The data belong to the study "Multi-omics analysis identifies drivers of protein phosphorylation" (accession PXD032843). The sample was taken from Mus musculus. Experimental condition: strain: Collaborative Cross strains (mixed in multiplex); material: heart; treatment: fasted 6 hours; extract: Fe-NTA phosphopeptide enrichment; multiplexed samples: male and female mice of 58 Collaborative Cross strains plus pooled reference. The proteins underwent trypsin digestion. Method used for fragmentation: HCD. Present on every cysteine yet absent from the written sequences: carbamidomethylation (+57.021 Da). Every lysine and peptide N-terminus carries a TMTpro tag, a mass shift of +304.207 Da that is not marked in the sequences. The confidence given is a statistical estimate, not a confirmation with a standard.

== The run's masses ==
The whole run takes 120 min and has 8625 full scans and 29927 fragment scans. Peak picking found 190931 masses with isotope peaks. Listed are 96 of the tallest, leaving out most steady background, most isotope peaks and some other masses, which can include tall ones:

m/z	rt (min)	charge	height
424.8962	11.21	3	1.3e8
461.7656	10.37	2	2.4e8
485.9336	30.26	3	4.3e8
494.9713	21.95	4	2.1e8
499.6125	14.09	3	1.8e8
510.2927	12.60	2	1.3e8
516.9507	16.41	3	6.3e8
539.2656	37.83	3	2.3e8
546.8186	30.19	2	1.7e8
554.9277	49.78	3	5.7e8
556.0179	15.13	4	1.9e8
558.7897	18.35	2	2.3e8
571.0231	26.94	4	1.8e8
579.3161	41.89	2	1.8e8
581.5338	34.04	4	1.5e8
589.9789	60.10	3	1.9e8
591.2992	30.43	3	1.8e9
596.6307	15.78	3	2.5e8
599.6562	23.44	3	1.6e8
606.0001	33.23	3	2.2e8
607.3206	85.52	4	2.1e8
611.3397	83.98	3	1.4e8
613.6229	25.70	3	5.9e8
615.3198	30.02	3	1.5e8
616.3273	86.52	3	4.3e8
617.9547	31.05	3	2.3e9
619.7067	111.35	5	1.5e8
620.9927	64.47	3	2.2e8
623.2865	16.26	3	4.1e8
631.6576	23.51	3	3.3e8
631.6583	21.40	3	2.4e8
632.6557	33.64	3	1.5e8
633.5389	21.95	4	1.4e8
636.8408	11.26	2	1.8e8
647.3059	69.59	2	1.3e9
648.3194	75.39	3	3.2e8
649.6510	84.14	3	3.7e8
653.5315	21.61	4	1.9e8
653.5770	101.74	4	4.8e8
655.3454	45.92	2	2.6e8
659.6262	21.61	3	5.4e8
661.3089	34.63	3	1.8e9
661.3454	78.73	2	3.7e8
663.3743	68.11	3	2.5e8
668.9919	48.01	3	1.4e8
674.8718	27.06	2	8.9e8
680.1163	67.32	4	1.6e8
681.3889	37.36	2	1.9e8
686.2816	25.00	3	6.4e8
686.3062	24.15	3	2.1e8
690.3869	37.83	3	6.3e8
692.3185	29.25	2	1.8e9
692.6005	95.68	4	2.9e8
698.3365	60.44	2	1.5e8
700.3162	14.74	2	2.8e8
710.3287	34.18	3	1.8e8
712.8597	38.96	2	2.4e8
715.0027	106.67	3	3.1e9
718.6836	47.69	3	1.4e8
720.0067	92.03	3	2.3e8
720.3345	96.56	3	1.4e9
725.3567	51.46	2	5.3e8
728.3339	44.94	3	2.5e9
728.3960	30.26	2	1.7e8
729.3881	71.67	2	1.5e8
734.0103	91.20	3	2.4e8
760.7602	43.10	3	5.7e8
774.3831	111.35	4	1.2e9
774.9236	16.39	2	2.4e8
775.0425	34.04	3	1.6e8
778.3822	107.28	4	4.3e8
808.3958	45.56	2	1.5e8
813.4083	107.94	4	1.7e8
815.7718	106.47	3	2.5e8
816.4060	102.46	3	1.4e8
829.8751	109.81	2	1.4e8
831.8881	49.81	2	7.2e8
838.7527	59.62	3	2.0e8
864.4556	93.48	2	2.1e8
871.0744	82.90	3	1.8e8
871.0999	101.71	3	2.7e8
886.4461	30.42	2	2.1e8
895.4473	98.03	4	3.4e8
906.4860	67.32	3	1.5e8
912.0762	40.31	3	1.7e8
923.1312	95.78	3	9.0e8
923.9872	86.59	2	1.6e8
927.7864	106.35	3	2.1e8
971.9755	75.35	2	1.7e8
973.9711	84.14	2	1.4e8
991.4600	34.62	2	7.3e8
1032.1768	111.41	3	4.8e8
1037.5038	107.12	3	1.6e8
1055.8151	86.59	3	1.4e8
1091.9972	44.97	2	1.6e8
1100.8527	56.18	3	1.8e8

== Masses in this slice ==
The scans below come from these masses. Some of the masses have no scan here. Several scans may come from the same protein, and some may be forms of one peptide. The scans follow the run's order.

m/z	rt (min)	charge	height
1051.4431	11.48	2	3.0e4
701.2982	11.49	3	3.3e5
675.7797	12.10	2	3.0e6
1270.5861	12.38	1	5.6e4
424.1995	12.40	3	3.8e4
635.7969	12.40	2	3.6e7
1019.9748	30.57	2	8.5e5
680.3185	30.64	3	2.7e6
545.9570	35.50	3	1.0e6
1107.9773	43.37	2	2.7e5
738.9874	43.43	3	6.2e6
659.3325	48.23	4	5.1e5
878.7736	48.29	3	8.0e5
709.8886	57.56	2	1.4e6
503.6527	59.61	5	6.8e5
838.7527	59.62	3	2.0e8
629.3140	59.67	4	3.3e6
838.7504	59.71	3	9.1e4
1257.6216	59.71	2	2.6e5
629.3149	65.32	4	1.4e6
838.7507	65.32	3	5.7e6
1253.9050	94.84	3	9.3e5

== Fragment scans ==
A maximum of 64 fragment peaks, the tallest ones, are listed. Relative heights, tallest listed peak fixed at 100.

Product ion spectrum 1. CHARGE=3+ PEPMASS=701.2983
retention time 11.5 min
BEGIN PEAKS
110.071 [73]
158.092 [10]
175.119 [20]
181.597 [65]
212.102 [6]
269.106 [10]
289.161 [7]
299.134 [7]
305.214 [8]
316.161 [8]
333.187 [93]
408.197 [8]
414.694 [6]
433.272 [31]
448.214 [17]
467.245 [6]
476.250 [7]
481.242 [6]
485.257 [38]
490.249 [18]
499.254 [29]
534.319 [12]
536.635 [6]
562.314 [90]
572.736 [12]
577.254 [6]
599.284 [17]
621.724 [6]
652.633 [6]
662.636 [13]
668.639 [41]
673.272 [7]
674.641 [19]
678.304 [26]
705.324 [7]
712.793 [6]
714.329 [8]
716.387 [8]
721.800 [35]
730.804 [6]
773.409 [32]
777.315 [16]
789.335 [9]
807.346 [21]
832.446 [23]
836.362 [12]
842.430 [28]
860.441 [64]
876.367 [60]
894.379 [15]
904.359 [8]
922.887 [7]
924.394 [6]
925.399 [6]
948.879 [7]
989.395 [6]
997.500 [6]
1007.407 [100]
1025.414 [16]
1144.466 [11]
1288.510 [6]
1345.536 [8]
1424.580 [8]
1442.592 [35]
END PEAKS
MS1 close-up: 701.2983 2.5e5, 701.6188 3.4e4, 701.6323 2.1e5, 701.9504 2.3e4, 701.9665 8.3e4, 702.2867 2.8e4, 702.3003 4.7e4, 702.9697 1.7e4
Proposed sequence: QEPGGSHMS[+79.9663]ETEDTGR (secure)
Protein: G patch domain-containing protein 8 (Gpatch8, A2A6A1)
Identified fragments:
175.119 → y1 +R
333.187 → y3 +TG
448.214 → y4 +D
577.254 → y5 +E
678.304 → y6 +T
807.346 → y7 +E
621.724 → y10^2 +HMS[+79.9663]
433.272 → b1 +Q
562.314 → b2 +E
716.387 → b4 +PG
773.409 → b5 +G
860.441 → b6 +S
997.500 → b7 +H
499.254 → b7^2
1424.580 → b10 +MS[+79.9663]E
712.793 → b10^2
158.092 → y1-17
316.161 → y3-17
789.335 → y7-18
876.367 → y8-98
1007.407 → y9-98
1144.466 → y10-98
572.736 → y10-98^2
1288.510 → y12-98
1345.536 → y13-98
673.272 → y13-98^2
1442.592 → y14-98
721.800 → y14-98^2
842.430 → b6-18
490.249 → b7-18^2
599.284 → b9-98^2
714.329 → b11-98^2
836.362 → b13-98^2
534.319 → a2
832.446 → a6
668.639 → prec-98^3
212.102 → int(PGG)
269.106 → int(HM)
299.134 → int(PGGS)
110.071 → immonium H
305.214 → whole tag

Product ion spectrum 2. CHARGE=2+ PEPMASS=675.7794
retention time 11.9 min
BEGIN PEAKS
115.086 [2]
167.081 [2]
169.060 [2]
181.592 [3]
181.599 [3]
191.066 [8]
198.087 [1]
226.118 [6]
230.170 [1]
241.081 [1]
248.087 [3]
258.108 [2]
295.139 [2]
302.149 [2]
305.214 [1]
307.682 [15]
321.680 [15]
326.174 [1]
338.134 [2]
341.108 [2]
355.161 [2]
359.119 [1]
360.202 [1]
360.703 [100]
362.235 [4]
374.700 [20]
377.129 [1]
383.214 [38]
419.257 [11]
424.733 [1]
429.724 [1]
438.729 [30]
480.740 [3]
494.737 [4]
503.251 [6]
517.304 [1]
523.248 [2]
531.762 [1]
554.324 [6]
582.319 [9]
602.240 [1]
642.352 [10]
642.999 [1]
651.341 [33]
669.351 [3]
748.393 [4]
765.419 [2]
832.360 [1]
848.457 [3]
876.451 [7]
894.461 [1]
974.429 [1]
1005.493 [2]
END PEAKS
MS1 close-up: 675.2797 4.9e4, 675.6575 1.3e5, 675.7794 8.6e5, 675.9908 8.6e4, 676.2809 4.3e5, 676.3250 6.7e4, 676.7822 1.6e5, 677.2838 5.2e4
Proposed sequence: GGYS[+79.9663]PQEGGD (secure)
Protein: Caveolae-associated protein 4 (Cavin4, A2AMM0)
Identified fragments:
191.066 → y2 +GD
248.087 → y3 +G
377.129 → y4 +E
602.240 → y6 +PQ
362.235 → b1 +G
419.257 → b2 +G
582.319 → b3 +Y
974.429 → b6 +S[+79.9663]PQ
359.119 → y4-18
651.341 → b4-98
748.393 → b5-98
876.451 → b6-98
1005.493 → b7-98
554.324 → a3
355.161 → int(PQE)
305.214 → whole tag

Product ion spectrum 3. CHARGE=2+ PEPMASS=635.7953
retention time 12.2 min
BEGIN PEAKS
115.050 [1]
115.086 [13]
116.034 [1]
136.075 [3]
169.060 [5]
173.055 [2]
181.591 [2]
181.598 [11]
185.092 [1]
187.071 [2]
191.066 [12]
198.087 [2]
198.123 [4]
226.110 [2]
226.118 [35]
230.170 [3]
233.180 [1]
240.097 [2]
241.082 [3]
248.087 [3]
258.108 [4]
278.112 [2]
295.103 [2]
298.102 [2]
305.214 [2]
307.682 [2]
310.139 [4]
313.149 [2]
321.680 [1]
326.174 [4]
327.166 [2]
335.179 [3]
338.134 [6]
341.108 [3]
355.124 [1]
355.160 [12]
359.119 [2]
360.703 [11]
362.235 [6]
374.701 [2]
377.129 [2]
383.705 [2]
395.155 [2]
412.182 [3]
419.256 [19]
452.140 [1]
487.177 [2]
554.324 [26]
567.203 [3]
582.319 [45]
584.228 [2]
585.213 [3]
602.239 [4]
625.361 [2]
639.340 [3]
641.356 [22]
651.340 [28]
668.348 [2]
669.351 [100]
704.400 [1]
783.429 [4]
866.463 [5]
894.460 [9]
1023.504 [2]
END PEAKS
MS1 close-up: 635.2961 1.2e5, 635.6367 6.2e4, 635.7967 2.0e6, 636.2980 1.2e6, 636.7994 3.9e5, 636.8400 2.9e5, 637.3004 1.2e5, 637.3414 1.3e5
Relative to scan 2, this peptide measures about 79.97 Da lighter. Shared peaks include that scan's b1, b2, b3, y2, y3, y4 and y6. Shifted by that mass: scan 2's b6 to 894.460.
Proposed sequence: GGYSPQEGGD (secure)
Protein: Caveolae-associated protein 4 (Cavin4, A2AMM0)
Identified fragments:
191.066 → y2 +GD
248.087 → y3 +G
377.129 → y4 +E
602.239 → y6 +PQ
362.235 → b1 +G
419.256 → b2 +G
582.319 → b3 +Y
669.351 → b4 +S
894.460 → b6 +PQ
1023.504 → b7 +E
116.034 → y1-18
173.055 → y2-18
359.119 → y4-18
487.177 → y5-18
584.228 → y6-18
585.213 → y6-17
651.340 → b4-18
554.324 → a3
641.356 → a4
866.463 → a6
115.050 → int(GG)
169.060 → int(EG-18)
185.092 → int(SP)
187.071 → int(EG)
198.123 → int(PQ-28)
226.118 → int(PQ)
240.097 → int(QE-18)
258.108 → int(QE)
313.149 → int(SPQ)
355.160 → int(PQE)
412.182 → int(PQEG)
136.075 → immonium Y
305.214 → whole tag

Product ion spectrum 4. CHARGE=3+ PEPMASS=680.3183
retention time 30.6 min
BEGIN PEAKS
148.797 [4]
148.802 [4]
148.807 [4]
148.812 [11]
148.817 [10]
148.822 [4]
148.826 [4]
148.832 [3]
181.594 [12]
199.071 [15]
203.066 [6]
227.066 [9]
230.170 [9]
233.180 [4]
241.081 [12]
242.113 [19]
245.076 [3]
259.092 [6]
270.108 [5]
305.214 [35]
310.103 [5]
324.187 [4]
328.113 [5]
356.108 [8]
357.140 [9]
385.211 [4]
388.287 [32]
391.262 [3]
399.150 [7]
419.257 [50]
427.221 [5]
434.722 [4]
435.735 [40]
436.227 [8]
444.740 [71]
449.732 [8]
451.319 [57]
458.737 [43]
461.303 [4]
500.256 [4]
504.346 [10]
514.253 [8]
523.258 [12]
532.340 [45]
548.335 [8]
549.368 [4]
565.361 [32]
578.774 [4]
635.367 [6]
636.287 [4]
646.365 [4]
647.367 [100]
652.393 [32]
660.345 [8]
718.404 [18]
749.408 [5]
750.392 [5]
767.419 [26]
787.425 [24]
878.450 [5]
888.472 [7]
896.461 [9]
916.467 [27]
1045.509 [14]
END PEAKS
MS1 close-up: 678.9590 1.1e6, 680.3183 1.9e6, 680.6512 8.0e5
Proposed sequence: NLDAS[+79.9663]EEEDSNK (secure)
Protein: Zinc finger Ran-binding domain-containing protein 2 (Zranb2, Q9R020)
Identified fragments:
451.319 → y1 +K
565.361 → y2 +N
652.393 → y3 +S
767.419 → y4 +D
896.461 → y5 +E
419.257 → b1 +N
532.340 → b2 +L
647.367 → b3 +D
718.404 → b4 +A
548.335 → y2-17
635.367 → y3-17
749.408 → y4-18
750.392 → y4-17
878.450 → y5-18
787.425 → b5-98
916.467 → b6-98
1045.509 → b7-98
391.262 → a1
504.346 → a2
203.066 → int(DS)
227.066 → int(ED-18)
241.081 → int(EE-18)
245.076 → int(ED)
259.092 → int(EE)
305.214 → whole tag

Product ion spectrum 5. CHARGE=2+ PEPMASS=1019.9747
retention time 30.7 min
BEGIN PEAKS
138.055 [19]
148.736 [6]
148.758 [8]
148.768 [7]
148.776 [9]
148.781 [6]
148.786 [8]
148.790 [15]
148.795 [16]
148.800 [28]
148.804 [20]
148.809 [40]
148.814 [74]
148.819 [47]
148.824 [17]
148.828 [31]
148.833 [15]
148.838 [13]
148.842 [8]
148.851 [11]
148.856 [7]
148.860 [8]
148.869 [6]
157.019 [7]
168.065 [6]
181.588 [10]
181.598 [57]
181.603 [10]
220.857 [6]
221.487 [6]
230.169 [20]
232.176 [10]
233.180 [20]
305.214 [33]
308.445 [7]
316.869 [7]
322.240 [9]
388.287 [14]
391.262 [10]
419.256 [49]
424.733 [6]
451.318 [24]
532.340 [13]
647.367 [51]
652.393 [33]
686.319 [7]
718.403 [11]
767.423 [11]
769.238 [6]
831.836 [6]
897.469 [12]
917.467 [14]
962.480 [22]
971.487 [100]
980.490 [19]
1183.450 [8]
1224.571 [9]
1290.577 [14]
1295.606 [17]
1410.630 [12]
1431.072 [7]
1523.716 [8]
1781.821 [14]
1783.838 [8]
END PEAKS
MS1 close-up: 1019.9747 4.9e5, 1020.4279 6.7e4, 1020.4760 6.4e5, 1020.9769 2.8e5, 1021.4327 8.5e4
The same neutral mass as scan 4, in a different charge state and at about the same time. Shared peaks include scan 4's b1, b2, b3, b4, y1, y3 and y4.
Proposed sequence: NLDAS[+79.9663]EEEDSNK (secure)
Protein: Zinc finger Ran-binding domain-containing protein 2 (Zranb2, Q9R020)
Identified fragments:
451.318 → y1 +K
652.393 → y3 +SN
767.423 → y4 +D
419.256 → b1 +N
532.340 → b2 +L
647.367 → b3 +D
718.403 → b4 +A
391.262 → a1
305.214 → whole tag

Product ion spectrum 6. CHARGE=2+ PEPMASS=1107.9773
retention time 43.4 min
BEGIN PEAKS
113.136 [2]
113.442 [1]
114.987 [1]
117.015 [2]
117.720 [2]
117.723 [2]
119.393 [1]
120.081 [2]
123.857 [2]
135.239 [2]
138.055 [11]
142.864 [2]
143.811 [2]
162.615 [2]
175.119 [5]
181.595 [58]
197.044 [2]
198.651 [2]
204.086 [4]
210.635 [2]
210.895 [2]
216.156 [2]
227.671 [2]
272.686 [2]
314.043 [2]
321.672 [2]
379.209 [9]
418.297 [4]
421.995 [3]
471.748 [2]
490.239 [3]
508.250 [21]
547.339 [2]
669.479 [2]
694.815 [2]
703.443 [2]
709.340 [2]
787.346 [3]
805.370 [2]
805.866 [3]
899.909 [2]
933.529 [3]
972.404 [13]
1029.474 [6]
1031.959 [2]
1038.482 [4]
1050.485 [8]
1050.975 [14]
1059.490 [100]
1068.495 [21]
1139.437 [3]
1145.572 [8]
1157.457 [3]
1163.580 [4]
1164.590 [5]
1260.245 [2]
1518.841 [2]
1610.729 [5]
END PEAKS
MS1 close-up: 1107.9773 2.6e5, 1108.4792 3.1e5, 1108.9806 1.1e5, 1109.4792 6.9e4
Proposed sequence: IEREES[+79.9663]DGEYDEFGR (secure)
Protein: Zinc finger Ran-binding domain-containing protein 2 (Zranb2, Q9R020)
Identified fragments:
175.119 → y1 +R
379.209 → y3 +FG
508.250 → y4 +E
972.404 → y8
418.297 → b1 +I
547.339 → b2 +E
703.443 → b3 +R
490.239 → y4-18
1145.572 → b7-98
805.370 → b11-98^2
120.081 → immonium F
805.866 → b11-98^2+i

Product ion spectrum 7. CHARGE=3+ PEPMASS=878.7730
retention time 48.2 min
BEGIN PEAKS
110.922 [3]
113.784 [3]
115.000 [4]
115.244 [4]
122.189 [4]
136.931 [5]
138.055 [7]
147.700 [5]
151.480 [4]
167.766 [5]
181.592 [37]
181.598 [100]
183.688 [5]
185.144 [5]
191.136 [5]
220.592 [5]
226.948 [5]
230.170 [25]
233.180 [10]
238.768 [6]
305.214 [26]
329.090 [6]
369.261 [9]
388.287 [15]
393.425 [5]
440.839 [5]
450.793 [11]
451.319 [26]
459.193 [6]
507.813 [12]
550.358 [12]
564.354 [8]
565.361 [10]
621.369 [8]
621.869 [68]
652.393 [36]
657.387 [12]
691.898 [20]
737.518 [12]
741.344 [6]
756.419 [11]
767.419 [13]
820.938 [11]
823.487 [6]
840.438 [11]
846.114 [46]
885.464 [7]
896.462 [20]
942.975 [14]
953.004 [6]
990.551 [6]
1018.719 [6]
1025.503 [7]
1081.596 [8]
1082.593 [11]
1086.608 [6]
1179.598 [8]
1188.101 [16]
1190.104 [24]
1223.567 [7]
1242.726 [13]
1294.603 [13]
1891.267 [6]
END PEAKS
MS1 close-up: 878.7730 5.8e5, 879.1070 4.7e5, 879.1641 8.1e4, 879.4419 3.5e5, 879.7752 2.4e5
Relative to scan 5, this peptide measures about 595.36 Da heavier. Recurring here: scan 5's y1, y3 and y4. Shifted by that mass: that scan's b3 to 1242.726 (b5 here).
Proposed sequence: KYNLDAS[+79.9663]EEEDSNK (secure)
Protein: Zinc finger Ran-binding domain-containing protein 2 (Zranb2, Q9R020)
Identified fragments:
451.319 → y1 +K
565.361 → y2 +N
652.393 → y3 +S
767.419 → y4 +D
896.462 → y5 +E
1025.503 → y6 +E
737.518 → b1 +K
369.261 → b1^2
450.793 → b2^2 +Y
507.813 → b3^2 +N
564.354 → b4^2 +L
1242.726 → b5 +D
621.869 → b5^2
657.387 → b6^2 +A
1223.567 → y8-98
1294.603 → y9-98
691.898 → b7-98^2
756.419 → b8-98^2
820.938 → b9-98^2
885.464 → b10-98^2
942.975 → b11-98^2
846.114 → prec-98^3
305.214 → whole tag

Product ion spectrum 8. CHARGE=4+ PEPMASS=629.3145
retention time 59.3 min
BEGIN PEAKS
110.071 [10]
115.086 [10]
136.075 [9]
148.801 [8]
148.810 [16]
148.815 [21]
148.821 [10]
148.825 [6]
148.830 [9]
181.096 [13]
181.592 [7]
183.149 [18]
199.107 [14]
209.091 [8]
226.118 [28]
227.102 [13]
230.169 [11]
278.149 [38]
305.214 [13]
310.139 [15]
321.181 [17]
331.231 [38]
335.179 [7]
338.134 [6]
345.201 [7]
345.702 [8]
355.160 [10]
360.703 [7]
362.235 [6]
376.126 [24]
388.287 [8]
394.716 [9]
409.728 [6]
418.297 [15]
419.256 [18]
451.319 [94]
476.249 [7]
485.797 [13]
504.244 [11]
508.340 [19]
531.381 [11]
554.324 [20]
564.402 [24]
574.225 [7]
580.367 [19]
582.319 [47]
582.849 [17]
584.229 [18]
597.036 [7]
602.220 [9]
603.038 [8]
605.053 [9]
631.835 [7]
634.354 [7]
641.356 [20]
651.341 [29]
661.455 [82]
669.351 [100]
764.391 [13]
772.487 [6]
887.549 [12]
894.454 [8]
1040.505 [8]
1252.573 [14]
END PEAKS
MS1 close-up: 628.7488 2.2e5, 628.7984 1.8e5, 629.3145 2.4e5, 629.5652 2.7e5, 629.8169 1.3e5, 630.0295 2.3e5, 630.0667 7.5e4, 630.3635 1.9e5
Against scan 2, this peptide measures about 1163.68 Da heavier. Recurring here: scan 2's b1, b2 and b3.
Proposed sequence: GGYSPQEGGDPPT[+79.9663]PEPLK (secure)
Protein: Caveolae-associated protein 4 (Cavin4, A2AMM0)
Identified fragments:
451.319 → y1 +K
564.402 → y2 +L
661.455 → y3 +P
331.231 → y3^2
887.549 → y5 +PE
631.835 → y8^2 +PPT[+79.9663]
362.235 → b1 +G
419.256 → b2 +G
582.319 → b3 +Y
669.351 → b4 +S
894.454 → b6 +PQ
1252.573 → b10
772.487 → y4-18
485.797 → y6-98^2
582.849 → y8-98^2
651.341 → b4-18
554.324 → a3
641.356 → a4
199.107 → int(PE-28)
209.091 → int(PE-18)
226.118 → int(PQ)
227.102 → int(PE)
310.139 → int(DPP)
355.160 → int(PQE)
376.126 → int(PPT[+79.9663])
584.229 → int(PQEGGD)
602.220 → int(PPT[+79.9663]PE)
136.075 → immonium Y
305.214 → whole tag

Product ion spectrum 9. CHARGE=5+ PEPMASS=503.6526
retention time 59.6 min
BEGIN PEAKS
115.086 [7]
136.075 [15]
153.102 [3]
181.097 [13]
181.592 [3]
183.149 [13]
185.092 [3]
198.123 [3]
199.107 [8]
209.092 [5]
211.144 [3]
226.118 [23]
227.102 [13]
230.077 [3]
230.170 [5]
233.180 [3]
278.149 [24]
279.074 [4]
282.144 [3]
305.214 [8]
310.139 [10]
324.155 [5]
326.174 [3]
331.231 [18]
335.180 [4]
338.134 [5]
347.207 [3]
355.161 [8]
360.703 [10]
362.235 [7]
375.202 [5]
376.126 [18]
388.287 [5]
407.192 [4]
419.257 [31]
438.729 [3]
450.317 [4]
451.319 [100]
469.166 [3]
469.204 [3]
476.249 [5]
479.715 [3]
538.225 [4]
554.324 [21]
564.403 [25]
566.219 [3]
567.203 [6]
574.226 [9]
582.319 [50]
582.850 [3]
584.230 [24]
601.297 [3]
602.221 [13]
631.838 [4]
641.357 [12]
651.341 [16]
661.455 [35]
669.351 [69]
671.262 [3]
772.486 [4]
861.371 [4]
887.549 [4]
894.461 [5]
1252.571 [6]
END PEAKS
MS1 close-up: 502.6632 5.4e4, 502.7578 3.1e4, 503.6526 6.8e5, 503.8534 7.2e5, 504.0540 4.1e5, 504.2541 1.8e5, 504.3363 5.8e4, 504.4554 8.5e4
Same neutral mass as scan 8, in a different charge state and at about the same time. Shared peaks include scan 8's b6, b10, y1, y2, y3, y3^2, y5 and y8^2.
Proposed sequence: GGYSPQEGGDPPT[+79.9663]PEPLK (secure)
Protein: Caveolae-associated protein 4 (Cavin4, A2AMM0)
Identified fragments:
451.319 → y1 +K
564.403 → y2 +L
661.455 → y3 +P
331.231 → y3^2
887.549 → y5 +PE
631.838 → y8^2 +PPT[+79.9663]
362.235 → b1 +G
419.257 → b2 +G
582.319 → b3 +Y
669.351 → b4 +S
894.461 → b6 +PQ
1252.571 → b10
772.486 → y4-18
582.850 → y8-98^2
651.341 → b4-18
554.324 → a3
641.357 → a4
183.149 → int(PL-28)
185.092 → int(SP)
198.123 → int(PQ-28)
199.107 → int(PE-28)
209.092 → int(PE-18)
211.144 → int(PL)
226.118 → int(PQ)
227.102 → int(PE)
230.077 → int(GGD)
279.074 → int(PT[+79.9663])
310.139 → int(DPP)
324.155 → int(PEP)
355.161 → int(PQE)
376.126 → int(PPT[+79.9663])
469.204 → int(PQEGG)
584.230 → int(PQEGGD)
602.221 → int(PPT[+79.9663]PE)
136.075 → immonium Y
305.214 → whole tag

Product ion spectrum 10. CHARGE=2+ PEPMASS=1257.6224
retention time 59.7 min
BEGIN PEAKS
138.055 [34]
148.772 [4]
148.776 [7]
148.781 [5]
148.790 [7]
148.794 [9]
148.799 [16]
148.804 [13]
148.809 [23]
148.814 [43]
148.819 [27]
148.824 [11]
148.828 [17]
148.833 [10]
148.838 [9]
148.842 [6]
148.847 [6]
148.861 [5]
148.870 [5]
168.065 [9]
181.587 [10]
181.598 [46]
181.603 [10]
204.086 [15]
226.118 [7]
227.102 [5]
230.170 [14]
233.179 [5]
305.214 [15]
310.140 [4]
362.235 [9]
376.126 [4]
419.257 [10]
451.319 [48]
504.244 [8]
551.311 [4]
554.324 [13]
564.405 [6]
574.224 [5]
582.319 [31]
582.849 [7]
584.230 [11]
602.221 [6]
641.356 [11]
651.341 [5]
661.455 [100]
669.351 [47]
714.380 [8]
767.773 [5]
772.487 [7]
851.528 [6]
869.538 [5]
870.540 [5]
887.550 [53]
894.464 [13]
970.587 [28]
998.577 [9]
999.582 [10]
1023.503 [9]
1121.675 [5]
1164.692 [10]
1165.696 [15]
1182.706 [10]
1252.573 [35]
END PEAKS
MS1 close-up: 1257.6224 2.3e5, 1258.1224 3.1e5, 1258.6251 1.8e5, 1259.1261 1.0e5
Same neutral mass as scan 8, in a different charge state and at about the same time. Recurring here: scan 8's b3, b4, b6, b10, y1, y2, y3 and y5.
Proposed sequence: GGYSPQEGGDPPT[+79.9663]PEPLK (secure)
Protein: Caveolae-associated protein 4 (Cavin4, A2AMM0)
Identified fragments:
451.319 → y1 +K
564.405 → y2 +L
661.455 → y3 +P
887.550 → y5 +PE
362.235 → b1 +G
419.257 → b2 +G
582.319 → b3 +Y
669.351 → b4 +S
894.464 → b6 +PQ
1023.503 → b7 +E
1252.573 → b10 +GGD
772.487 → y4-18
869.538 → y5-18
970.587 → y6-98
1164.692 → y8-98
651.341 → b4-18
554.324 → a3
641.356 → a4
226.118 → int(PQ)
227.102 → int(PE)
310.140 → int(DPP)
376.126 → int(PPT[+79.9663])
584.230 → int(PQEGGD)
602.221 → int(PPT[+79.9663]PE)
305.214 → whole tag
1165.696 → y8-98+i

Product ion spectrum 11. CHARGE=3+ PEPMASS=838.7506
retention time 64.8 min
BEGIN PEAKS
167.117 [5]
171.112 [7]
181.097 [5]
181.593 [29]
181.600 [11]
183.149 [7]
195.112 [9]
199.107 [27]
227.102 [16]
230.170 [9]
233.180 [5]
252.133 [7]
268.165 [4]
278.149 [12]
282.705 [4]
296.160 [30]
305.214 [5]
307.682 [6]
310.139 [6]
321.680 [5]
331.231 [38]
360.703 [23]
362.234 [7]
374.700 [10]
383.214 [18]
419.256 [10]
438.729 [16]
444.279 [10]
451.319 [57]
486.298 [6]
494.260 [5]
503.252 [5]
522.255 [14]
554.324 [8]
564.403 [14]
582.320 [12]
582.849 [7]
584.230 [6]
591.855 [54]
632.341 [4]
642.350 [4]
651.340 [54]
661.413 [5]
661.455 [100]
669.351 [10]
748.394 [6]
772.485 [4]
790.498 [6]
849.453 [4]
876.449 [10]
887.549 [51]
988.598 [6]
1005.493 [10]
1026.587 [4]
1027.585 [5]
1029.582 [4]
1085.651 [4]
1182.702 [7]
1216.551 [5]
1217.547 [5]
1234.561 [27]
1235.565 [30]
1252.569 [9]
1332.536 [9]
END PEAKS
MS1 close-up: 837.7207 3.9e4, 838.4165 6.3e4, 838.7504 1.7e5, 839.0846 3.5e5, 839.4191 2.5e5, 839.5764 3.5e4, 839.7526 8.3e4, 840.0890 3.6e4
The same neutral mass as scan 10, at another charge, but 5 min later. A modification may sit on another residue here, which would move the fragments between the two sites. The peaks in common include that scan's b1, b2, b3, y1, y2, y3 and y5.
Proposed sequence: GGYS[+79.9663]PQEGGDPPTPEPLK (secure)
Protein: Caveolae-associated protein 4 (Cavin4, A2AMM0)
Identified fragments:
451.319 → y1 +K
564.403 → y2 +L
282.705 → y2^2
661.455 → y3 +P
331.231 → y3^2
790.498 → y4 +E
887.549 → y5 +P
444.279 → y5^2
988.598 → y6 +T
1085.651 → y7 +P
1182.702 → y8 +P
591.855 → y8^2
362.234 → b1 +G
419.256 → b2 +G
582.320 → b3 +Y
1332.536 → b10
772.485 → y4-18
582.849 → y8-18^2
651.340 → b4-98
748.394 → b5-98
876.449 → b6-98
1005.493 → b7-98
1234.561 → b10-98
554.324 → a3
167.117 → int(PP-28)
171.112 → int(PT-28)
181.097 → int(PT-18)
195.112 → int(PP)
199.107 → int(PT)
227.102 → int(PE)
278.149 → int(PPT-18)
296.160 → int(PPT)
310.139 → int(DPP)
522.255 → int(PPTPE)
584.230 → int(PQEGGD)
305.214 → whole tag
1235.565 → b10-98+i

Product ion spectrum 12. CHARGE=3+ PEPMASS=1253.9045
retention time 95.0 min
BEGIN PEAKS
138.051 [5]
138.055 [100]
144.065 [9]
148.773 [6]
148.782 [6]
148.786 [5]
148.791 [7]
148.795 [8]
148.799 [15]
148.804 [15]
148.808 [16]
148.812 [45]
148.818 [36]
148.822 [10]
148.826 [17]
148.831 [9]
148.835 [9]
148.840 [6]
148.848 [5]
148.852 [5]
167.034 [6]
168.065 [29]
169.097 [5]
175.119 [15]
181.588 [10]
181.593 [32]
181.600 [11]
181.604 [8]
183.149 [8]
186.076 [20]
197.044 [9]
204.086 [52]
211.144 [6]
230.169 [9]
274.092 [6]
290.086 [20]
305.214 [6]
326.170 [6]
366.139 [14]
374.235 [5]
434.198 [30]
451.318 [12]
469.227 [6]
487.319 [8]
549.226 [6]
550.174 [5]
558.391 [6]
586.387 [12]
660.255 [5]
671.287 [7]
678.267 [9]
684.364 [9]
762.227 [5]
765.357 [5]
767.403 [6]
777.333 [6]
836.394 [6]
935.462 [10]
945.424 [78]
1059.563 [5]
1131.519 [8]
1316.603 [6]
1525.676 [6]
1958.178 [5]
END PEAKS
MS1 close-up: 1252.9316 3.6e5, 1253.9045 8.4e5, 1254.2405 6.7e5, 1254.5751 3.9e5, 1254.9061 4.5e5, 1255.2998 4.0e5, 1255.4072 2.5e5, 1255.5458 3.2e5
Proposed sequence: S[+79.9663]LVTNEETSLADPLEESDQANSVPAVEDGSDR via the M+1 peak (probable)
Protein: Microtubule-actin cross-linking factor 1, isoforms 6/7 (Macf1, Q69ZZ9)
Identified fragments:
175.119 → y1 +R
434.198 → y4 +GSD
549.226 → y5 +D
678.267 → y6 +E
777.333 → y7 +V
945.424 → y9 +PA
1131.519 → y11 +SV
1316.603 → y13 +AN
684.364 → b3 +S[+79.9663]LV
660.255 → y6-18
487.319 → b2-98
586.387 → b3-98
767.403 → b4-18
1059.563 → b7-98
326.170 → int(DPL)
469.227 → int(PLEE)
671.287 → int(PLEESD)
305.214 → whole tag

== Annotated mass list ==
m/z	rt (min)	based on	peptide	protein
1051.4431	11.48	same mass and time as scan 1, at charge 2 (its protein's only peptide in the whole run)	QEPGGSHMS[+79.9663]ETEDTGR	Gpatch8 (rests on one peptide)
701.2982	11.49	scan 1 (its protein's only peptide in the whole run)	QEPGGSHMS[+79.9663]ETEDTGR	Gpatch8 (rests on one peptide)
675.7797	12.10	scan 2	GGYS[+79.9663]PQEGGD	Cavin4
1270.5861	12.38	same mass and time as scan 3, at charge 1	GGYSPQEGGD	Cavin4
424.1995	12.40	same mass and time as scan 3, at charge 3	GGYSPQEGGD	Cavin4
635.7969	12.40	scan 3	GGYSPQEGGD	Cavin4
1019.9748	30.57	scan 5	NLDAS[+79.9663]EEEDSNK	Zranb2
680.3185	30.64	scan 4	NLDAS[+79.9663]EEEDSNK	Zranb2
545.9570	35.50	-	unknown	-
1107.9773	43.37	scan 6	IEREES[+79.9663]DGEYDEFGR	Zranb2
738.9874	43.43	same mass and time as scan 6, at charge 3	IEREES[+79.9663]DGEYDEFGR	Zranb2
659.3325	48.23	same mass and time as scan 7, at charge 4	KYNLDAS[+79.9663]EEEDSNK	Zranb2
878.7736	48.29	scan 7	KYNLDAS[+79.9663]EEEDSNK	Zranb2
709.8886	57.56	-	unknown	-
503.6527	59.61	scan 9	GGYSPQEGGDPPT[+79.9663]PEPLK	Cavin4
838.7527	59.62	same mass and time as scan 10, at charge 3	GGYSPQEGGDPPT[+79.9663]PEPLK	Cavin4
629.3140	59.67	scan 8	GGYSPQEGGDPPT[+79.9663]PEPLK	Cavin4
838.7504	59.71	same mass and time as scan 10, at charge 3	GGYSPQEGGDPPT[+79.9663]PEPLK	Cavin4
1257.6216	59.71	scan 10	GGYSPQEGGDPPT[+79.9663]PEPLK	Cavin4
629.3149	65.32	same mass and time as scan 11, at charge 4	GGYS[+79.9663]PQEGGDPPTPEPLK	Cavin4
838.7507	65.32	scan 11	GGYS[+79.9663]PQEGGDPPTPEPLK	Cavin4
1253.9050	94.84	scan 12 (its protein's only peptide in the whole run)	S[+79.9663]LVTNEETSLADPLEESDQANSVPAVEDGSDR via the M+1 peak	Macf1 (rests on one peptide)

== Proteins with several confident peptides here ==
- Scans 2, 3, 8, 9, 10 and 11: 2 peptides of Caveolae-associated protein 4 (Cavin4, A2AMM0). These scans cover residues 322-339 of its 362 residues.
- Scans 4, 5, 6 and 7: 3 peptides of Zinc finger Ran-binding domain-containing protein 2 (Zranb2, Q9R020). These scans cover residues 115-129 and 182-195 of its 330 residues.